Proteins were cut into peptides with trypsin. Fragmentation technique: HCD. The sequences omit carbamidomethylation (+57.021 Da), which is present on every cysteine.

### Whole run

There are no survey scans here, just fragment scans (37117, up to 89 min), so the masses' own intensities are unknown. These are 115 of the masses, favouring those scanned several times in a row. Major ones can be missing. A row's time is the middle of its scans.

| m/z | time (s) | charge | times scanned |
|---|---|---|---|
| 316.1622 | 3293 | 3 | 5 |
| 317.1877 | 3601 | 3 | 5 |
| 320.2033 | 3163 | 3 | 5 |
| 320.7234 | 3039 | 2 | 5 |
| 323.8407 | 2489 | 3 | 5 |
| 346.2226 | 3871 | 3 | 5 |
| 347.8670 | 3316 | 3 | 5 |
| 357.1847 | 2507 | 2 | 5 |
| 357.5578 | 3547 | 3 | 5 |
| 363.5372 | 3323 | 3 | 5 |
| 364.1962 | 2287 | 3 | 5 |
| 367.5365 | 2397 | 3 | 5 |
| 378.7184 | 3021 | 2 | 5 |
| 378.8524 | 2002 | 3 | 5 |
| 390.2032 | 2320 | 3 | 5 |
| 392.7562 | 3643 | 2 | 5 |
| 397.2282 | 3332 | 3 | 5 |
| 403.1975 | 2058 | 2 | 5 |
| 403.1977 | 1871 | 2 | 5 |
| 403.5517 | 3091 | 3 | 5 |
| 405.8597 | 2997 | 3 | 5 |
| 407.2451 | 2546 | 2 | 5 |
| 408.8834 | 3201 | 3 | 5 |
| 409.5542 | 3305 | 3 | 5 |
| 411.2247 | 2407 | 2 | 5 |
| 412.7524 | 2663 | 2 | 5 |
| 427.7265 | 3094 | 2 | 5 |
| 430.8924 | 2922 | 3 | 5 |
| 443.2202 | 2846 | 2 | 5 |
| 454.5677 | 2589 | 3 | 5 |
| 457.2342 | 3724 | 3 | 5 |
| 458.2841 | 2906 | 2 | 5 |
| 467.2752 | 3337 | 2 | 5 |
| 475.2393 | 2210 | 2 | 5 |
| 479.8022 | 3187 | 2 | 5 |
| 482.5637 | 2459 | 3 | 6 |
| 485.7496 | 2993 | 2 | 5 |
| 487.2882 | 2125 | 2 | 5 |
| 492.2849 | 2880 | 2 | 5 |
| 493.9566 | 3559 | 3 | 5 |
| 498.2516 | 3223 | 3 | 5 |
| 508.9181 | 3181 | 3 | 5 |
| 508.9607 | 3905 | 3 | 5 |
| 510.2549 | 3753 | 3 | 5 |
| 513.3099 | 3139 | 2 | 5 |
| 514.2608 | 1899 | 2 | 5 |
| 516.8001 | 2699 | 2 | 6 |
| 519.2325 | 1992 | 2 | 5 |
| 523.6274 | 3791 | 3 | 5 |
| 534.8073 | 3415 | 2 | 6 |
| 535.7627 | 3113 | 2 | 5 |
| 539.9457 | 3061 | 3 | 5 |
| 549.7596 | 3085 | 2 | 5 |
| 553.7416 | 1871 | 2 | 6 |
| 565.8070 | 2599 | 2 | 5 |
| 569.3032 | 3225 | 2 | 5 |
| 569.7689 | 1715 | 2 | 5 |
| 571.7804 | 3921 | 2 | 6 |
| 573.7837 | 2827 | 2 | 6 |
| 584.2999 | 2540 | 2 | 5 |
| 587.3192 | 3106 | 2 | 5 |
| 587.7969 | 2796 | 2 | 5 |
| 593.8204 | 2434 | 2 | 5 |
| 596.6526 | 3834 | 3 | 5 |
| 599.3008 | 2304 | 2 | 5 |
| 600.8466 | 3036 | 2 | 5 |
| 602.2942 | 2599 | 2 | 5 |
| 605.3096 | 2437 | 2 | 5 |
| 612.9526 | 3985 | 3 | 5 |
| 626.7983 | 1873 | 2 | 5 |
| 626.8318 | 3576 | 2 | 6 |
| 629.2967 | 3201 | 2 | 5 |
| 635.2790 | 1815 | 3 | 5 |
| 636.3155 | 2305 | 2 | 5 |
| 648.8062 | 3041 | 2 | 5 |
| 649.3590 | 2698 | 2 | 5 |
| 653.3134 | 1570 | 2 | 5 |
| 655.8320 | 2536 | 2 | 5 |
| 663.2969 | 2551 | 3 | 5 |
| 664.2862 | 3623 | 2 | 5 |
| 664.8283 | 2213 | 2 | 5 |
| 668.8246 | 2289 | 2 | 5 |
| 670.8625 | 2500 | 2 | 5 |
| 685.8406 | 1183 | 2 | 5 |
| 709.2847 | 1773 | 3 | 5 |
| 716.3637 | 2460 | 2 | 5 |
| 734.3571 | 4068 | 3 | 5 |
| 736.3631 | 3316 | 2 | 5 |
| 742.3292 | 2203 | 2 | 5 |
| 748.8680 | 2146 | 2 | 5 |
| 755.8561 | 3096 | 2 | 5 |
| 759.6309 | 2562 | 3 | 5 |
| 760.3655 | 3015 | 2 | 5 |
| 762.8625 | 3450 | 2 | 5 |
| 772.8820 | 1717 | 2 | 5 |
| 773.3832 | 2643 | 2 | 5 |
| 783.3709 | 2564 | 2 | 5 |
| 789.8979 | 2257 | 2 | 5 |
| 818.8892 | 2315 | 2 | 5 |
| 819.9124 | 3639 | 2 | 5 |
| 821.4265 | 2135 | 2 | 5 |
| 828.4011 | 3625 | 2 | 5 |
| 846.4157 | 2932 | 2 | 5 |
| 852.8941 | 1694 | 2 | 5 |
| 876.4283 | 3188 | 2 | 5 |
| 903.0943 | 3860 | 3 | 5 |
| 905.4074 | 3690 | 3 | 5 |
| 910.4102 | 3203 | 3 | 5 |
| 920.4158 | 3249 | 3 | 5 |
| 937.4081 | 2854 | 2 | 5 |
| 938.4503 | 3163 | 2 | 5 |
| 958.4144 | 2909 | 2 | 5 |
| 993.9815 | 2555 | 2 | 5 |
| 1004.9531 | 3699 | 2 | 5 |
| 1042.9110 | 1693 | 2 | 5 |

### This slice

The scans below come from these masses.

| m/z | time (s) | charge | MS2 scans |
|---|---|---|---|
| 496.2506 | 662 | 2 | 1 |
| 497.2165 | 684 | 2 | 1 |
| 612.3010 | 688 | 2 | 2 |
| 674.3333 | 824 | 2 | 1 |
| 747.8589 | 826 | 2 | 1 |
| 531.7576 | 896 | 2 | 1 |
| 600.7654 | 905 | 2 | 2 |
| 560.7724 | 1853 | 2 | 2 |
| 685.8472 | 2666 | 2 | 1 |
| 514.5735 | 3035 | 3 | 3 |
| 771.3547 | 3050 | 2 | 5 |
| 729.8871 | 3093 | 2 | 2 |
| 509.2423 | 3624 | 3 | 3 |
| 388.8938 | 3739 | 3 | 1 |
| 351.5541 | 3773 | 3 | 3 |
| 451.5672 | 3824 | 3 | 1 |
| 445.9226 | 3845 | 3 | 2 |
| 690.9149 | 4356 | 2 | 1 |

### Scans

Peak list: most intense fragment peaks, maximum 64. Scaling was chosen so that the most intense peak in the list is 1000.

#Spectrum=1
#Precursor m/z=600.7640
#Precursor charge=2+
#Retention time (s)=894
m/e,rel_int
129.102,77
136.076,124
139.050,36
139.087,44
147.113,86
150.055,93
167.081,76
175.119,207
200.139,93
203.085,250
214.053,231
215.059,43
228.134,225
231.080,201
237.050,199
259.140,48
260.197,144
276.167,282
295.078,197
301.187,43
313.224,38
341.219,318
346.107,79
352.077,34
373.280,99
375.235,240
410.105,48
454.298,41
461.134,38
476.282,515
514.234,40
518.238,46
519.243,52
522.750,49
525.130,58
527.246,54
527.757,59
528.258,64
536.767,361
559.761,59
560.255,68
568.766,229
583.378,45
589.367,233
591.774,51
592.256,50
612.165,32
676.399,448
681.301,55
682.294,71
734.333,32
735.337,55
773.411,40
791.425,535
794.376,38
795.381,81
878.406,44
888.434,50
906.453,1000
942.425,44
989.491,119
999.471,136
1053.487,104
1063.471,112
Sequences that fit:
  M[+15.9949]M[+15.9949]DDSLTVTR (prob. 99%)
Explained peaks: y1 at 175.119, y2 at 276.167, y3 at 375.235, y4 at 476.282, y5 at 589.367, y6 at 676.399, y7 at 791.425, y8 at 906.453, y9 at 1053.487, y9++ at 527.246, b2 at 295.078, b3 at 410.105, b4 at 525.130, b5 at 612.165, y2-NH3 at 259.140, y7-H2O at 773.411, y8-H2O at 888.434, y9-CH4SO at 989.491, y9-H2O++ at 518.238, b2-CH4SO at 231.080, b3-CH4SO at 346.107, b4-CH4SO at 461.134, p-CH4SO++ at 568.766, p-NH3++ at 592.256

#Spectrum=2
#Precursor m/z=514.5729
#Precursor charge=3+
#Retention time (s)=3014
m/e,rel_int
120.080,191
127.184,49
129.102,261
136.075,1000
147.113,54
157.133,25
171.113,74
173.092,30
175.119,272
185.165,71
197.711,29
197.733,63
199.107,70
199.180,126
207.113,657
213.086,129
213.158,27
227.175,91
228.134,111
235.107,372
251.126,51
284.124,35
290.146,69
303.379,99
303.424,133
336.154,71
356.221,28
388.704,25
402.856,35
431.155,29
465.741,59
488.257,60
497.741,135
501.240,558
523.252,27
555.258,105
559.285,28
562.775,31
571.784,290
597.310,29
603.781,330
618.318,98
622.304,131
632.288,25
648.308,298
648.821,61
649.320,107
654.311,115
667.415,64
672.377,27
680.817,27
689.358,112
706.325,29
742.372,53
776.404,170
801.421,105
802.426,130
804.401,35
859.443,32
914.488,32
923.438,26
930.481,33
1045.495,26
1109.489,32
Sequences that fit:
  YATPDAM[+15.9949]KFPNDR (prob. 99%)
Explained peaks: y1 at 175.119, y2 at 290.146, y4 at 501.240, y4++ at 251.126, y5 at 648.308, y6 at 776.404, y6++ at 388.704, y7 at 923.438, y8++ at 497.741, y9++ at 555.258, y10++ at 603.781, y10+++ at 402.856, y11++ at 654.311, b2 at 235.107, b3 at 336.154, y7-CH4SO at 859.443, y8-CH4SO at 930.481, y8-CH4SO++ at 465.741, y9-CH4SO++ at 523.252, y10-CH4SO++ at 571.784, y11-CH4SO++ at 622.304, y12-H2O++ at 680.817, a2 at 207.113, int TP-CO at 171.113, int AT at 173.092, int TP at 199.107, int PD at 213.086, int PDA at 284.124, int PDAM[+15.9949]KF at 706.325, Imm-F at 120.080, Imm-Y at 136.075

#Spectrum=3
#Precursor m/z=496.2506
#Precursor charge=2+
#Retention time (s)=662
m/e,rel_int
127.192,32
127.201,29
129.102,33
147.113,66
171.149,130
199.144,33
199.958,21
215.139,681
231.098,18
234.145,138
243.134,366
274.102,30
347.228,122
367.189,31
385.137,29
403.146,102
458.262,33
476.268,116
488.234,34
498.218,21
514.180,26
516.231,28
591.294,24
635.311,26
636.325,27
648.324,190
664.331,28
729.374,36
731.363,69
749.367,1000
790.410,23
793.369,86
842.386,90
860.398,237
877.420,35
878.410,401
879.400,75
Sequences that fit:
  IETGDELSK (prob. 99%)
Explained peaks: y1 at 147.113, y2 at 234.145, y3 at 347.228, y4 at 476.268, y5 at 591.294, y6 at 648.324, y7 at 749.367, y8 at 878.410, b2 at 243.134, b5 at 516.231, y1-H2O at 129.102, y4-H2O at 458.262, y7-H2O at 731.363, y8-H2O at 860.398, b5-H2O at 498.218, a2 at 215.139, a5 at 488.234, int ET at 231.098, int TGD at 274.102, int ETGD at 403.146

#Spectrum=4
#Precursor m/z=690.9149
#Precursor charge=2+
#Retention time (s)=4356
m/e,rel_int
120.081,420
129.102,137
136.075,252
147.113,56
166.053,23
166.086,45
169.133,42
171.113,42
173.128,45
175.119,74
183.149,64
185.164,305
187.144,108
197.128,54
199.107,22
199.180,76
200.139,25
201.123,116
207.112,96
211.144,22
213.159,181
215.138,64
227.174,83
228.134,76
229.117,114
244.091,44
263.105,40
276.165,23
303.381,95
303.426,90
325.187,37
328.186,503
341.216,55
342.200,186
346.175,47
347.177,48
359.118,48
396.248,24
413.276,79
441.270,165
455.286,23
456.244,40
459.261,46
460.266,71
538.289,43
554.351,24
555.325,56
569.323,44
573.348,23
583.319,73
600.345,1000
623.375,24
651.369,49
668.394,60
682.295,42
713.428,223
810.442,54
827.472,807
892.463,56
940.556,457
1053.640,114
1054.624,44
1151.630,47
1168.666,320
Sequences that fit:
  VLDLLNIPLNTR (prob. 99%)
Explained peaks: y1 at 175.119, y2 at 276.165, y5 at 600.345, y6 at 713.428, y7 at 827.472, y8 at 940.556, y9 at 1053.640, y10 at 1168.666, b2 at 213.159, b3 at 328.186, b4 at 441.270, b5 at 554.351, b6 at 668.394, y5-NH3 at 583.319, y7-NH3 at 810.442, y10-NH3 at 1151.630, b6-NH3 at 651.369, a2 at 185.164, a4 at 413.276, int IP-CO at 183.149, int LL-CO at 199.180, int LN-CO at 200.139, int LD-CO at 201.123, int IP at 211.144, int LL at 227.174, int LN at 228.134, int LD at 229.117, int NIP at 325.187, int LLN at 341.216, int LDL at 342.200, int LDLL at 455.286, int DLLN at 456.244

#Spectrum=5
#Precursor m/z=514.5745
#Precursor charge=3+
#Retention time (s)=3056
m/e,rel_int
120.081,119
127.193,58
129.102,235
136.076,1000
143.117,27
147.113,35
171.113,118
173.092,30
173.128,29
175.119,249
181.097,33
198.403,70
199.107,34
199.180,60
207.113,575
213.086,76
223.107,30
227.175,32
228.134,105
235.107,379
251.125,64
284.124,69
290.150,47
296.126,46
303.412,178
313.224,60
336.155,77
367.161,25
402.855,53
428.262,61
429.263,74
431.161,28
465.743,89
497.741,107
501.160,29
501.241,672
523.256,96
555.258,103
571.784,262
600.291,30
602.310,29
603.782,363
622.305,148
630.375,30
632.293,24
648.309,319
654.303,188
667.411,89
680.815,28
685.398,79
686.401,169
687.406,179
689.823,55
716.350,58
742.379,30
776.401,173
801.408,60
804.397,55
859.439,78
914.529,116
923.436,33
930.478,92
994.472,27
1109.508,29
The same precursor as scan 2. Recurring here: scan 2's y5, y6, y7, y8++, y9++, y10++, y10+++ and y11++.
Sequences that fit:
  YATPDAM[+15.9949]KFPNDR (prob. 99%)
Explained peaks: y1 at 175.119, y2 at 290.150, y4 at 501.241, y4++ at 251.125, y5 at 648.309, y6 at 776.401, y7 at 923.436, y8 at 994.472, y8++ at 497.741, y9 at 1109.508, y9++ at 555.258, y10++ at 603.782, y10+++ at 402.855, y11++ at 654.303, y12++ at 689.823, b2 at 235.107, b3 at 336.155, y7-CH4SO at 859.439, y8-CH4SO at 930.478, y8-CH4SO++ at 465.743, y9-CH4SO++ at 523.256, y10-CH4SO++ at 571.784, y11-CH4SO++ at 622.305, y12-H2O++ at 680.815, a2 at 207.113, int TP-CO at 171.113, int AT at 173.092, int TP-H2O at 181.097, int TP at 199.107, int PD at 213.086, int PDA at 284.124, int PDAM[+15.9949] at 431.161, Imm-F at 120.081, Imm-Y at 136.076

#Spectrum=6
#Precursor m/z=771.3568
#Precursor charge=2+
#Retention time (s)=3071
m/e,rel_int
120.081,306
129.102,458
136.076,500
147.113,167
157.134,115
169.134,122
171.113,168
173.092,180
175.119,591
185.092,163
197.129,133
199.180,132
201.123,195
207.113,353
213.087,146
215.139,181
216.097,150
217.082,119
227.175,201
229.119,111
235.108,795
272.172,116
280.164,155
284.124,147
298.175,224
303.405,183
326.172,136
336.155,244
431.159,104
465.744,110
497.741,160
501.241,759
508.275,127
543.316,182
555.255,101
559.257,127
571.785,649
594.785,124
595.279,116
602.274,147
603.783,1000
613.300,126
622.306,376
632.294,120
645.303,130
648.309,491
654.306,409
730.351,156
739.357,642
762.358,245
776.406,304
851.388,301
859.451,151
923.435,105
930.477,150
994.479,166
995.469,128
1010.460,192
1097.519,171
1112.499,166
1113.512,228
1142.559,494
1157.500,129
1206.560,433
The same neutral mass as scan 2, in a different charge state. Recurring here: scan 2's y4, y5, y6, y7, y8++, y9++, y10++ and y11++.
Sequences that fit:
  YATPDAM[+15.9949]KFPNDR (prob. 99%)
Explained peaks: y1 at 175.119, y4 at 501.241, y5 at 648.309, y6 at 776.406, y7 at 923.435, y8 at 994.479, y8++ at 497.741, y9++ at 555.255, y10 at 1206.560, y10++ at 603.783, y11++ at 654.306, b2 at 235.108, b3 at 336.155, y8-CH4SO at 930.477, y8-CH4SO++ at 465.744, y10-CH4SO at 1142.559, y10-CH4SO++ at 571.785, y10-H2O++ at 594.785, y11-CH4SO++ at 622.306, y11-H2O++ at 645.303, a2 at 207.113, p-CH4SO++ at 739.357, p-H2O++ at 762.358, int AT at 173.092, int PD-CO at 185.092, int PD at 213.087, int PDA at 284.124, int PDAM[+15.9949] at 431.159, int PDAM[+15.9949]K at 559.257, Imm-F at 120.081, Imm-Y at 136.076

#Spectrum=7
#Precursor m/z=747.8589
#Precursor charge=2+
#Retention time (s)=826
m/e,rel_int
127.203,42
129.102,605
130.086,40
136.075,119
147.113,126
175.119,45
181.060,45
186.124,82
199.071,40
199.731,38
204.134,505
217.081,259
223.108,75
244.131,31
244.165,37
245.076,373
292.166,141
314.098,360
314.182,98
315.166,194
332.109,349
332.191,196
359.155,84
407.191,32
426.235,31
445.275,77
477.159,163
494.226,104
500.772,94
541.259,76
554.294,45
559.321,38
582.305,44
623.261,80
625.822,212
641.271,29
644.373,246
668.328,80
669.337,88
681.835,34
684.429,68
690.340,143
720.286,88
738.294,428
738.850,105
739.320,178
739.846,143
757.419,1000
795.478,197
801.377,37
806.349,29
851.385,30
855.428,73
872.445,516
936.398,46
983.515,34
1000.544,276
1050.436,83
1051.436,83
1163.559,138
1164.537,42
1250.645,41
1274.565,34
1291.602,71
Sequences that fit:
  DESYKDPTNLQGK (prob. 99%)
Explained peaks: y1 at 147.113, y2 at 204.134, y3 at 332.191, y4 at 445.275, y5 at 559.321, y7 at 757.419, y8 at 872.445, y9 at 1000.544, y9++ at 500.772, y10++ at 582.305, y11 at 1250.645, y11++ at 625.822, y12++ at 690.340, b2 at 245.076, b3 at 332.109, b5 at 623.261, b6 at 738.294, b8 at 936.398, b9 at 1050.436, y1-H2O at 129.102, y1-NH3 at 130.086, y2-H2O at 186.124, y3-H2O at 314.182, y3-NH3 at 315.166, y8-NH3 at 855.428, y9-NH3 at 983.515, y12-NH3++ at 681.835, b3-H2O at 314.098, b4-H2O at 477.159, b6-H2O at 720.286, b11-NH3 at 1274.565, a2 at 217.081, p-H2O++ at 738.850, int KD at 244.131, int YK at 292.166, int YKD at 407.191, int PTNL at 426.235, int SYKD at 494.226, int PTNLQ at 554.294, Imm-Y at 136.075, b9 13C at 1051.436

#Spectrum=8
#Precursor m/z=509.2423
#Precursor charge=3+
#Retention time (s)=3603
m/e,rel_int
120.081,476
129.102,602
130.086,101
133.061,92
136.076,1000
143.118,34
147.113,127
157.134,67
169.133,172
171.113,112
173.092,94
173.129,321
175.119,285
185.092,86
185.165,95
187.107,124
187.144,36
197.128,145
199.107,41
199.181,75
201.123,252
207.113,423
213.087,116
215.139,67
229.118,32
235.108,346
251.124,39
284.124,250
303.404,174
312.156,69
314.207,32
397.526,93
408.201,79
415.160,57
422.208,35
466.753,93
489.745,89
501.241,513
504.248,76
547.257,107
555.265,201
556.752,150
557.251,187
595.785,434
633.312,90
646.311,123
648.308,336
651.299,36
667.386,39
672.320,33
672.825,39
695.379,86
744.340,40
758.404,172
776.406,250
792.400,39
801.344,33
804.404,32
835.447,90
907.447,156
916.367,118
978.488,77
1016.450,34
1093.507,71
Compared with scan 2, the neutral mass is about 15.99 Da lighter. Recurring here: scan 2's b2, y1, y4, y4++, y5 and y6. Moved by the same mass, divided by the ion's charge: that scan's y7 to 907.447, y8++ to 489.745, y9++ to 547.257, y10++ to 595.785, y10+++ to 397.526.
Sequences that fit:
  YATPDAMKFPNDR (prob. 99%)
Explained peaks: y1 at 175.119, y4 at 501.241, y4++ at 251.124, y5 at 648.308, y6 at 776.406, y7 at 907.447, y8 at 978.488, y8++ at 489.745, y9 at 1093.507, y9++ at 547.257, y10++ at 595.785, y10+++ at 397.526, y11++ at 646.311, b2 at 235.108, y12-H2O++ at 672.825, a2 at 207.113, int TP-CO at 171.113, int AT at 173.092, int PD-CO at 185.092, int TP at 199.107, int PD at 213.087, int PDA at 284.124, Imm-F at 120.081, Imm-Y at 136.076

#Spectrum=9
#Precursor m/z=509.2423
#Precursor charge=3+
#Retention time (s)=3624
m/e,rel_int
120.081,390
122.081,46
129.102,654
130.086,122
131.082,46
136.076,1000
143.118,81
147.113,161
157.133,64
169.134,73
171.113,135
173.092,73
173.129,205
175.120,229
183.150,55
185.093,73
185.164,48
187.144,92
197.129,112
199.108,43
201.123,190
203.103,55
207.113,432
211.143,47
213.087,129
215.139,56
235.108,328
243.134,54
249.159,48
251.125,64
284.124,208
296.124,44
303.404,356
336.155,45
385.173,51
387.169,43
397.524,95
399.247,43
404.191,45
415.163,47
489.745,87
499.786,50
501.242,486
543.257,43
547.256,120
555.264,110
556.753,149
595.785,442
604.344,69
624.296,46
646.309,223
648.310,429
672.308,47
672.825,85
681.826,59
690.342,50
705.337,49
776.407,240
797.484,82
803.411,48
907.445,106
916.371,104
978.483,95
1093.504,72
Same precursor as scan 8 and at about the same time. Recurring here: that scan's y7, y8, y8++, y9, y9++, y10++, y10+++ and y11++.
Sequences that fit:
  YATPDAMKFPNDR (prob. 99%)
Explained peaks: y1 at 175.120, y3 at 404.191, y4 at 501.242, y4++ at 251.125, y5 at 648.310, y6 at 776.407, y7 at 907.445, y8 at 978.483, y8++ at 489.745, y9 at 1093.504, y9++ at 547.256, y10++ at 595.785, y10+++ at 397.524, y11++ at 646.309, y12++ at 681.826, b2 at 235.108, b3 at 336.155, y12-H2O++ at 672.825, a2 at 207.113, int TP-CO at 171.113, int AT at 173.092, int PD-CO at 185.093, int TP at 199.108, int PD at 213.087, int PDA at 284.124, int ATPD at 385.173, int PDAM at 415.163, int PDAMK at 543.257, Imm-F at 120.081, Imm-Y at 136.076

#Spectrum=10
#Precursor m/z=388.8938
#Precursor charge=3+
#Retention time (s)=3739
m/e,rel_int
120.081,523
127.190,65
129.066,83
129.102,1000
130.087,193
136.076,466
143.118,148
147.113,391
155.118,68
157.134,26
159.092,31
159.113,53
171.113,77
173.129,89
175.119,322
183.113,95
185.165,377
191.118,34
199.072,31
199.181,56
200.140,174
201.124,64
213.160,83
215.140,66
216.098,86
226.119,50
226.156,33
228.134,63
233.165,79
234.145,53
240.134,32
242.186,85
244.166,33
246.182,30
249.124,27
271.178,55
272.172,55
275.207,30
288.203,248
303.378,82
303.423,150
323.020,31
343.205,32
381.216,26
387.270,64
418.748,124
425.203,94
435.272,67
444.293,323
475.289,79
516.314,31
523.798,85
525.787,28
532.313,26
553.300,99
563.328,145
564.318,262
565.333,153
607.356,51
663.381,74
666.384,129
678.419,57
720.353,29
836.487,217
Sequences that fit:
  TNIGIIKYDK (prob. 99%)
Explained peaks: y1 at 147.113, y3 at 425.203, y4 at 553.300, y5 at 666.384, y7 at 836.487, y7++ at 418.748, y8++ at 475.289, y9++ at 532.313, b2 at 216.098, y1-H2O at 129.102, y1-NH3 at 130.087, y9-NH3++ at 523.798, b2-NH3 at 199.072, Imm-Y at 136.076

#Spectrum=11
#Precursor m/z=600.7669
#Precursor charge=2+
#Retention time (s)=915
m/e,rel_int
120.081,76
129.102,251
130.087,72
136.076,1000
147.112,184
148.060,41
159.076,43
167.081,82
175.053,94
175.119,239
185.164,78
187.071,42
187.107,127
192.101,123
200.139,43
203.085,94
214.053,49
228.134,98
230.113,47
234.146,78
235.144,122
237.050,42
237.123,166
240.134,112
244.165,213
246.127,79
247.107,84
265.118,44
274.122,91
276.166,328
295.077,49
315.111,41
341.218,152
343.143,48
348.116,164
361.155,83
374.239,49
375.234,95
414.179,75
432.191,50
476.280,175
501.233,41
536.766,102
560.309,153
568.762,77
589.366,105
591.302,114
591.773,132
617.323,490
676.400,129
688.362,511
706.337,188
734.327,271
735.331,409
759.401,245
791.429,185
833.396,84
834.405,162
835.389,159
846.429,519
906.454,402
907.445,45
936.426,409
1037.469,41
Same precursor as scan 1 and at about the same time. Shared peaks include that scan's y1, y2, y3, y4, y5, y6, y7 and y8.
Sequences that fit:
  M[+15.9949]M[+15.9949]DDSLTVTR (prob. 99%)
Explained peaks: y1 at 175.119, y2 at 276.166, y3 at 375.234, y4 at 476.280, y5 at 589.366, y6 at 676.400, y7 at 791.429, y8 at 906.454, b2 at 295.077, p-CH4SO++ at 568.762

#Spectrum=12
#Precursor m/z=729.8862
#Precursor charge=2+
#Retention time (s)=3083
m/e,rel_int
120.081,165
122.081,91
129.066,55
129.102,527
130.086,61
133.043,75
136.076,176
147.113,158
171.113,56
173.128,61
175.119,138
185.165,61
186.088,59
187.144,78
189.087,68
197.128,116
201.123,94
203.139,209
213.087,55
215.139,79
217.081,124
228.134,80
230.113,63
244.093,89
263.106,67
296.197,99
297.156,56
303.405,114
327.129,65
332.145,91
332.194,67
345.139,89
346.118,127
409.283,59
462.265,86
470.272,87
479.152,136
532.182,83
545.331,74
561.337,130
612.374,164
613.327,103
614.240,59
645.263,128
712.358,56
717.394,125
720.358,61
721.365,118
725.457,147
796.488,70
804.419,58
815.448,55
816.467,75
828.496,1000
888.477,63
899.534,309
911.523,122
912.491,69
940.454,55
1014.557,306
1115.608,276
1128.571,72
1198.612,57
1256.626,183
Sequences that fit:
  TSKPVVIADCGQLA (prob. 99%)
Explained peaks: y2 at 203.139, b2 at 189.087, b6 at 612.374, b7 at 725.457, b8 at 796.488, b9 at 911.523, b11 at 1128.571, b12 at 1256.626, y6-H2O at 645.263, p-NH3++ at 721.365, Imm-C(cam) at 133.043
Probably mixed in: TDQTDAPGIVSSLR (2+, m/z 730.38): y1 at 175.119, b2 at 217.081, b3 at 345.139, y4 at 462.265, y5 at 561.337, y8 at 828.496, y9 at 899.534, y10 at 1014.557, y11 at 1115.608

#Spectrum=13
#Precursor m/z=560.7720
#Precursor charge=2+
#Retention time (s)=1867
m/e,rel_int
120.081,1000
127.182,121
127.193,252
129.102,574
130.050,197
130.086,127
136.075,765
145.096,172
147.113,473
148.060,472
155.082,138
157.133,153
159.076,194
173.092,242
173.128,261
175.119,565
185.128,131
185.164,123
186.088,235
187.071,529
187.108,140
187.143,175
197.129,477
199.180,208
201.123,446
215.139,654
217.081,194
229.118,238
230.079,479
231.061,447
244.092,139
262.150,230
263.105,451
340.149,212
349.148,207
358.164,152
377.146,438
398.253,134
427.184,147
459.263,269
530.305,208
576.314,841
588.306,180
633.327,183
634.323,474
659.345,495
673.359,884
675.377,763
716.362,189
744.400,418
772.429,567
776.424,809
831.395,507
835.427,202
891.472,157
Sequences that fit:
  NDFAPSVQSR (prob. 90%)
Explained peaks: y1 at 175.119, y2 at 262.150, y5 at 576.314, y6 at 673.359, y7 at 744.400, y8 at 891.472, b2 at 230.079, b3 at 377.146, a3 at 349.148, Imm-F at 120.081

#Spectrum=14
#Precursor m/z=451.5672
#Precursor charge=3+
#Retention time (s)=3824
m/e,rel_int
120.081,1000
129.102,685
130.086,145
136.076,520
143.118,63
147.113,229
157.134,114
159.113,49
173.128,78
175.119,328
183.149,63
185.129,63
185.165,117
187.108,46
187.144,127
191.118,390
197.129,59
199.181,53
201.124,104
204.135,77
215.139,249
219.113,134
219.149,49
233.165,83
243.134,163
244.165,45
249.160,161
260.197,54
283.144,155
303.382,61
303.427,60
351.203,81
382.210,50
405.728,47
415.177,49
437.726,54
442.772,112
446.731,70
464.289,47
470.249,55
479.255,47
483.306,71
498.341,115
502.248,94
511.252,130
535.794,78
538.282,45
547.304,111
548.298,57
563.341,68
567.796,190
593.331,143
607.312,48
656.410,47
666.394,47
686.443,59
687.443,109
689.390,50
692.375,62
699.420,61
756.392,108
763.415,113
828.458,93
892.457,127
Sequences that fit:
  AFLEEAELM[+15.9949]KR (prob. 99%)
Explained peaks: y1 at 175.119, y4 at 563.341, y5 at 692.375, y6 at 763.415, y6++ at 382.210, y7 at 892.457, y7++ at 446.731, y8++ at 511.252, y9++ at 567.796, b2 at 219.113, y6-CH4SO at 699.420, y7-CH4SO at 828.458, y7-H2O++ at 437.726, y8-CH4SO++ at 479.255, y8-H2O++ at 502.248, y9-CH4SO++ at 535.794, a2 at 191.118, Imm-F at 120.081

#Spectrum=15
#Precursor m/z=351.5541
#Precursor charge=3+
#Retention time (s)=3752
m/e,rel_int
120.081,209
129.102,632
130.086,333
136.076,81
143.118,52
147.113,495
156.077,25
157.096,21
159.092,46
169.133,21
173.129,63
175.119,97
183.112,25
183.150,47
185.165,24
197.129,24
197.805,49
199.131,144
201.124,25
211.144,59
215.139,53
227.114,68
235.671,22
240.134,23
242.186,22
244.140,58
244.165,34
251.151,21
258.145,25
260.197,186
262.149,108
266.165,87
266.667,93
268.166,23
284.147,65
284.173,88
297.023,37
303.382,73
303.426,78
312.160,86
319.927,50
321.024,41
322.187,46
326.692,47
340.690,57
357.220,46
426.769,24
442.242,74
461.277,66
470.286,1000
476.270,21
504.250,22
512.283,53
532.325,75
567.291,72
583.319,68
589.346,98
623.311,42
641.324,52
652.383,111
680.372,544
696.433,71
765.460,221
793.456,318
Sequences that fit:
  ISRPEPLIK (prob. 99%)
Explained peaks: y1 at 147.113, y2 at 260.197, y4++ at 235.671, y6 at 696.433, y7++ at 426.769, y8++ at 470.286, b2 at 201.124, b5 at 583.319, b6 at 680.372, b6++ at 340.690, b7 at 793.456, y1-H2O at 129.102, y1-NH3 at 130.086, y2-H2O at 242.186, y8-H2O++ at 461.277, b2-H2O at 183.112, a2 at 173.129, a7 at 765.460, int PL-CO at 183.150, int PL at 211.144, int SR at 244.140

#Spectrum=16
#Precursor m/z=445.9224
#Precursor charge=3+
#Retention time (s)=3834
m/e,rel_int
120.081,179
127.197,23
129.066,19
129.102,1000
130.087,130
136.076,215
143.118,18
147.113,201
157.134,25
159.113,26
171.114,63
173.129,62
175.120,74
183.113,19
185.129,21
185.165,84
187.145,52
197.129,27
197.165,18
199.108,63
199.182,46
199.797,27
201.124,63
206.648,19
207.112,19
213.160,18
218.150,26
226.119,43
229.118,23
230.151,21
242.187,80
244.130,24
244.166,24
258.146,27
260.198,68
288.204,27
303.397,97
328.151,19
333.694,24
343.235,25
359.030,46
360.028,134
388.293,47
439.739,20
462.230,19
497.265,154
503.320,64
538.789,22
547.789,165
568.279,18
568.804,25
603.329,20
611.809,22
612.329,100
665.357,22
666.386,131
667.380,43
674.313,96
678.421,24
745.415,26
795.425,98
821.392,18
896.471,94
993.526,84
Sequences that fit: no confident match

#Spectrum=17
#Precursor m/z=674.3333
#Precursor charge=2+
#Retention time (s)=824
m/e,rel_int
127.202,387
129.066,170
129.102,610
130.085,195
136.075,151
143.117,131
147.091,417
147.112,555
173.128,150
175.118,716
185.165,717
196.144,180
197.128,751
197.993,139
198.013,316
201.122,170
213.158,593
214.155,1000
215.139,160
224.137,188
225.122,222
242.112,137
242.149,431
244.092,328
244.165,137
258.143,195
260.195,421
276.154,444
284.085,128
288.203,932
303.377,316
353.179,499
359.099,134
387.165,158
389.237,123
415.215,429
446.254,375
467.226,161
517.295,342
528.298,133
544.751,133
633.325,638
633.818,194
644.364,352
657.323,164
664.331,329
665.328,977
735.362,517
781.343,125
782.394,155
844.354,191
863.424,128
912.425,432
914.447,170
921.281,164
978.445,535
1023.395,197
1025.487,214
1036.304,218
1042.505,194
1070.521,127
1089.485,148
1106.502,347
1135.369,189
Sequences that fit:
  QIQDQAM[+15.9949]AGIEK (prob. 99%)
Explained peaks: y1 at 147.112, y2 at 276.154, y3 at 389.237, y4 at 446.254, y5 at 517.295, y6 at 664.331, y7 at 735.362, y8 at 863.424, y9 at 978.445, y10 at 1106.502, b2 at 242.149, y1-H2O at 129.102, y1-NH3 at 130.085, y2-H2O at 258.143, y9-CH4SO at 914.447, y10-CH4SO at 1042.505, y10-NH3 at 1089.485, y10-H2O++ at 544.751, b2-H2O at 224.137, b2-NH3 at 225.122, b3-NH3 at 353.179, b4-H2O at 467.226, a2 at 214.155, p-H2O++ at 665.328

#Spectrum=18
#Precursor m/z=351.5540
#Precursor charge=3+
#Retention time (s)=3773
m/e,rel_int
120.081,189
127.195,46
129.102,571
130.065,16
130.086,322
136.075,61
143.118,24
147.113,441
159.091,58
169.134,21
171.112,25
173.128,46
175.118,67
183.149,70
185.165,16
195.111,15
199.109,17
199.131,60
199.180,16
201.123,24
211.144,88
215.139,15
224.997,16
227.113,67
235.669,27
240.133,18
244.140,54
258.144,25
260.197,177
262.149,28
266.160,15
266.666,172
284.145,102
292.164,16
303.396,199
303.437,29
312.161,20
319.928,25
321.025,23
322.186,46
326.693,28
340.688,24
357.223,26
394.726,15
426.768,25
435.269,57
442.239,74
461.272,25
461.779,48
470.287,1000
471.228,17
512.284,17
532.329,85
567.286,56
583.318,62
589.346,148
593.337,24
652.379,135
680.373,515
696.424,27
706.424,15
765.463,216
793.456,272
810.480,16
The same precursor as scan 15 and at about the same time. Shared peaks include that scan's b6++, b7, y1, y2, y4++, y6, y7++ and y8++.
Sequences that fit:
  ISRPEPLIK (prob. 99%)
Explained peaks: y1 at 147.113, y2 at 260.197, y4++ at 235.669, y6 at 696.424, y7++ at 426.768, y8++ at 470.287, b2 at 201.123, b3 at 357.223, b5 at 583.318, b5++ at 292.164, b6 at 680.373, b6++ at 340.688, b7 at 793.456, y1-H2O at 129.102, y1-NH3 at 130.086, a2 at 173.128, a6 at 652.379, a7 at 765.463, int PL-CO at 183.149, int PL at 211.144, int SR at 244.140

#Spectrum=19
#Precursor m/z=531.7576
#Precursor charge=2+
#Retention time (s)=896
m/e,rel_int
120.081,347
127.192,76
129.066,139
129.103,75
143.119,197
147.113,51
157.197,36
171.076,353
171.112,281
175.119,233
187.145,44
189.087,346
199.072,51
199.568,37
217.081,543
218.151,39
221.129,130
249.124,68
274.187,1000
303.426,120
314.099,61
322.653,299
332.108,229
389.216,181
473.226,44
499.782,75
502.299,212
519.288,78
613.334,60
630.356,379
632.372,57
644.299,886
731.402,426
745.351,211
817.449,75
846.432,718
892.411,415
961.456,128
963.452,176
Sequences that fit:
  TDDTQLDVR (prob. 99%)
Explained peaks: y1 at 175.119, y2 at 274.187, y3 at 389.216, y4 at 502.299, y5 at 630.356, y6 at 731.402, y7 at 846.432, y8 at 961.456, b2 at 217.081, b3 at 332.108, y5-NH3 at 613.334, b2-H2O at 199.072, b3-H2O at 314.099, a2 at 189.087

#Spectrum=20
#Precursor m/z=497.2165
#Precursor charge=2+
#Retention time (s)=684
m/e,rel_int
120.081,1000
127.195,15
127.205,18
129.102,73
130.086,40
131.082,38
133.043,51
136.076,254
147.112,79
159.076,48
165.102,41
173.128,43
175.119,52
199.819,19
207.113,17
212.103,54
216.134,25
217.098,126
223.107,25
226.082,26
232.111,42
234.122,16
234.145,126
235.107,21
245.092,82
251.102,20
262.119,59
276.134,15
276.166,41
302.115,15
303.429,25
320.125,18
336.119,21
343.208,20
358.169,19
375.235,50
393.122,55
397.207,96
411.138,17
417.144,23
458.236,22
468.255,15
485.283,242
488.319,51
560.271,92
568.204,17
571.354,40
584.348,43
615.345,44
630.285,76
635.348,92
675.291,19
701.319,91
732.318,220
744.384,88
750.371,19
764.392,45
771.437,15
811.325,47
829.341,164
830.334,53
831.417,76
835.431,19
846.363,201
Sequences that fit:
  FNGDYYSK (prob. 90%)
Explained peaks: y1 at 147.112, y2 at 234.145, y3 at 397.207, y4 at 560.271, y5 at 675.291, y6 at 732.318, y7 at 846.363, b2 at 262.119, y1-H2O at 129.102, y1-NH3 at 130.086, y2-H2O at 216.134, y7-NH3 at 829.341, b2-NH3 at 245.092, b3-NH3 at 302.115, b4-NH3 at 417.144, a2 at 234.122, int GDY at 336.119, Imm-F at 120.081, Imm-Y at 136.076
Probably mixed in: YSCVPVNR (2+, m/z 497.74): y1 at 175.119, b2 at 251.102, y4 at 485.283, y5 at 584.348, y6 at 744.384, y7 at 831.417

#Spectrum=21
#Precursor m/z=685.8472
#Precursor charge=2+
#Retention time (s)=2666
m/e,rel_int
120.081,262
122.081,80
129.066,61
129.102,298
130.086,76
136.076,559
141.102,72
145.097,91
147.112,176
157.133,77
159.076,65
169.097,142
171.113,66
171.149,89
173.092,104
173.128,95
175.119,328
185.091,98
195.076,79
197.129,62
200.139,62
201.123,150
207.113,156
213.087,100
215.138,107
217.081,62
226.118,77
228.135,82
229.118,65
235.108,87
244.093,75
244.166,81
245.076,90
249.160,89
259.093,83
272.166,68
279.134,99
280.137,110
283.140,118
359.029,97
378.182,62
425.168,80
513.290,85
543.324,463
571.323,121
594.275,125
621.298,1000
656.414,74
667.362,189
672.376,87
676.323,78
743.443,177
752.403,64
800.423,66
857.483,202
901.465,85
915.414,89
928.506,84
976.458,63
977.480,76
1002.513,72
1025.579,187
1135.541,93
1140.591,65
Sequences that fit:
  ETDPANSLPGTIR (prob. 99%)
Explained peaks: y1 at 175.119, y5 at 543.324, y6 at 656.414, y7 at 743.443, y8 at 857.483, y9 at 928.506, y10 at 1025.579, y10++ at 513.290, y11 at 1140.591, b2-H2O at 213.087, b4-H2O at 425.168, int PAN at 283.140

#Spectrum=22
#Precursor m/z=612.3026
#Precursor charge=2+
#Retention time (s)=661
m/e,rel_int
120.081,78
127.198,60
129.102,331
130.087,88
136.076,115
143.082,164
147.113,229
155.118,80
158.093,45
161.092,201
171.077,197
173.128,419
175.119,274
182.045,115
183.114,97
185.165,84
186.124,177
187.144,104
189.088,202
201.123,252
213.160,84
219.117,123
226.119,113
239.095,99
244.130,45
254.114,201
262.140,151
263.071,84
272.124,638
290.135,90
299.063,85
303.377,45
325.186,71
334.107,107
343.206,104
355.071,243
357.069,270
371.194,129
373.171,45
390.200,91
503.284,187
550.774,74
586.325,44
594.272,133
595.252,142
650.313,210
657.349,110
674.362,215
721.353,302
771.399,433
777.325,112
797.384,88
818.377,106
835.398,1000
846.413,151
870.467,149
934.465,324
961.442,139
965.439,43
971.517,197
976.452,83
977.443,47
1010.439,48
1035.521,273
Sequences that fit:
  STTVNAM[+15.9949]LQDK (prob. 99%)
Explained peaks: y1 at 147.113, y2 at 262.140, y3 at 390.200, y4 at 503.284, y5 at 650.313, y6 at 721.353, y7 at 835.398, y8 at 934.465, y9 at 1035.521, b2 at 189.088, b3 at 290.135, y1-H2O at 129.102, y1-NH3 at 130.087, y2-H2O at 244.130, y3-NH3 at 373.171, y5-CH4SO at 586.325, y7-CH4SO at 771.399, y7-NH3 at 818.377, y8-CH4SO at 870.467, y9-CH4SO at 971.517, b2-H2O at 171.077, b3-H2O at 272.124, b4-H2O at 371.194, a2 at 161.092, int TV-CO at 173.128, int TV-H2O at 183.114, int TV at 201.123

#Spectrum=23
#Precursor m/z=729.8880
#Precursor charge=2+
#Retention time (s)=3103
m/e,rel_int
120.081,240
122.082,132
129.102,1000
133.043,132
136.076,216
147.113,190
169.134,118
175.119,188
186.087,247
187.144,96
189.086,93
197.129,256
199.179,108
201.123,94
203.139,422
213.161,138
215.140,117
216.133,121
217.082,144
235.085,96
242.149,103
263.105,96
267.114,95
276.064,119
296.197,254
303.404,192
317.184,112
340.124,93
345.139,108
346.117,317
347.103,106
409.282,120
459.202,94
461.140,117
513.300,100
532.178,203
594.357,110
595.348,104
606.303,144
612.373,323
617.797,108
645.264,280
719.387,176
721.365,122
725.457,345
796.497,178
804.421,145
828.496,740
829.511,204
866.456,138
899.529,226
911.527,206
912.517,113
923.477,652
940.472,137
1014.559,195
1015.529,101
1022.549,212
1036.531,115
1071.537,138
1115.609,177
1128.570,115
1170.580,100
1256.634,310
The same precursor as scan 12 and at about the same time. Shared peaks include scan 12's b2, b6, b7, b8, b9, b11, b12 and y2.
Sequences that fit:
  TSKPVVIADCGQLA (prob. 99%)
Explained peaks: y2 at 203.139, b2 at 189.086, b3 at 317.184, b5 at 513.300, b6 at 612.373, b7 at 725.457, b8 at 796.497, b9 at 911.527, b10 at 1071.537, b11 at 1128.570, b12 at 1256.634, y6-H2O at 645.264, b6-H2O at 594.357, b6-NH3 at 595.348, p-NH3++ at 721.365, int PVV at 296.197, int CGQ at 346.117, int ADC at 347.103, int PVVI at 409.282, int CGQL at 459.202, Imm-C(cam) at 133.043
Probably mixed in: TDQTDAPGIVSSLR (2+, m/z 730.38): y1 at 175.119, b2 at 217.082, b3 at 345.139, y8 at 828.496, y9 at 899.529, y10 at 1014.559, y11 at 1115.609

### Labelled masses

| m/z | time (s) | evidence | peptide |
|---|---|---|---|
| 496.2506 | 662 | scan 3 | IETGDELSK |
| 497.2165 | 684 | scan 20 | FNGDYYSK |
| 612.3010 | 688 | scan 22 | STTVNAM[+15.9949]LQDK |
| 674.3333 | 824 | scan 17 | QIQDQAM[+15.9949]AGIEK |
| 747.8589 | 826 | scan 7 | DESYKDPTNLQGK |
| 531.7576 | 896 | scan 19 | TDDTQLDVR |
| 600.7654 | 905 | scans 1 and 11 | M[+15.9949]M[+15.9949]DDSLTVTR |
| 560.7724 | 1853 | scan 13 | NDFAPSVQSR |
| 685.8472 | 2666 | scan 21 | ETDPANSLPGTIR |
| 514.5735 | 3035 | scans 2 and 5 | YATPDAM[+15.9949]KFPNDR |
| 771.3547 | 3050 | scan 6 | YATPDAM[+15.9949]KFPNDR |
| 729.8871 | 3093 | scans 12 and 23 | TSKPVVIADCGQLA |
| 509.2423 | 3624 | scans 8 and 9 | YATPDAMKFPNDR |
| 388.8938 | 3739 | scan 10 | TNIGIIKYDK |
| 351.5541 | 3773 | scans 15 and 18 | ISRPEPLIK |
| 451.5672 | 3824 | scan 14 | AFLEEAELM[+15.9949]KR |
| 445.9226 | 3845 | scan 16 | not assigned |
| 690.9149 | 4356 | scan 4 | VLDLLNIPLNTR |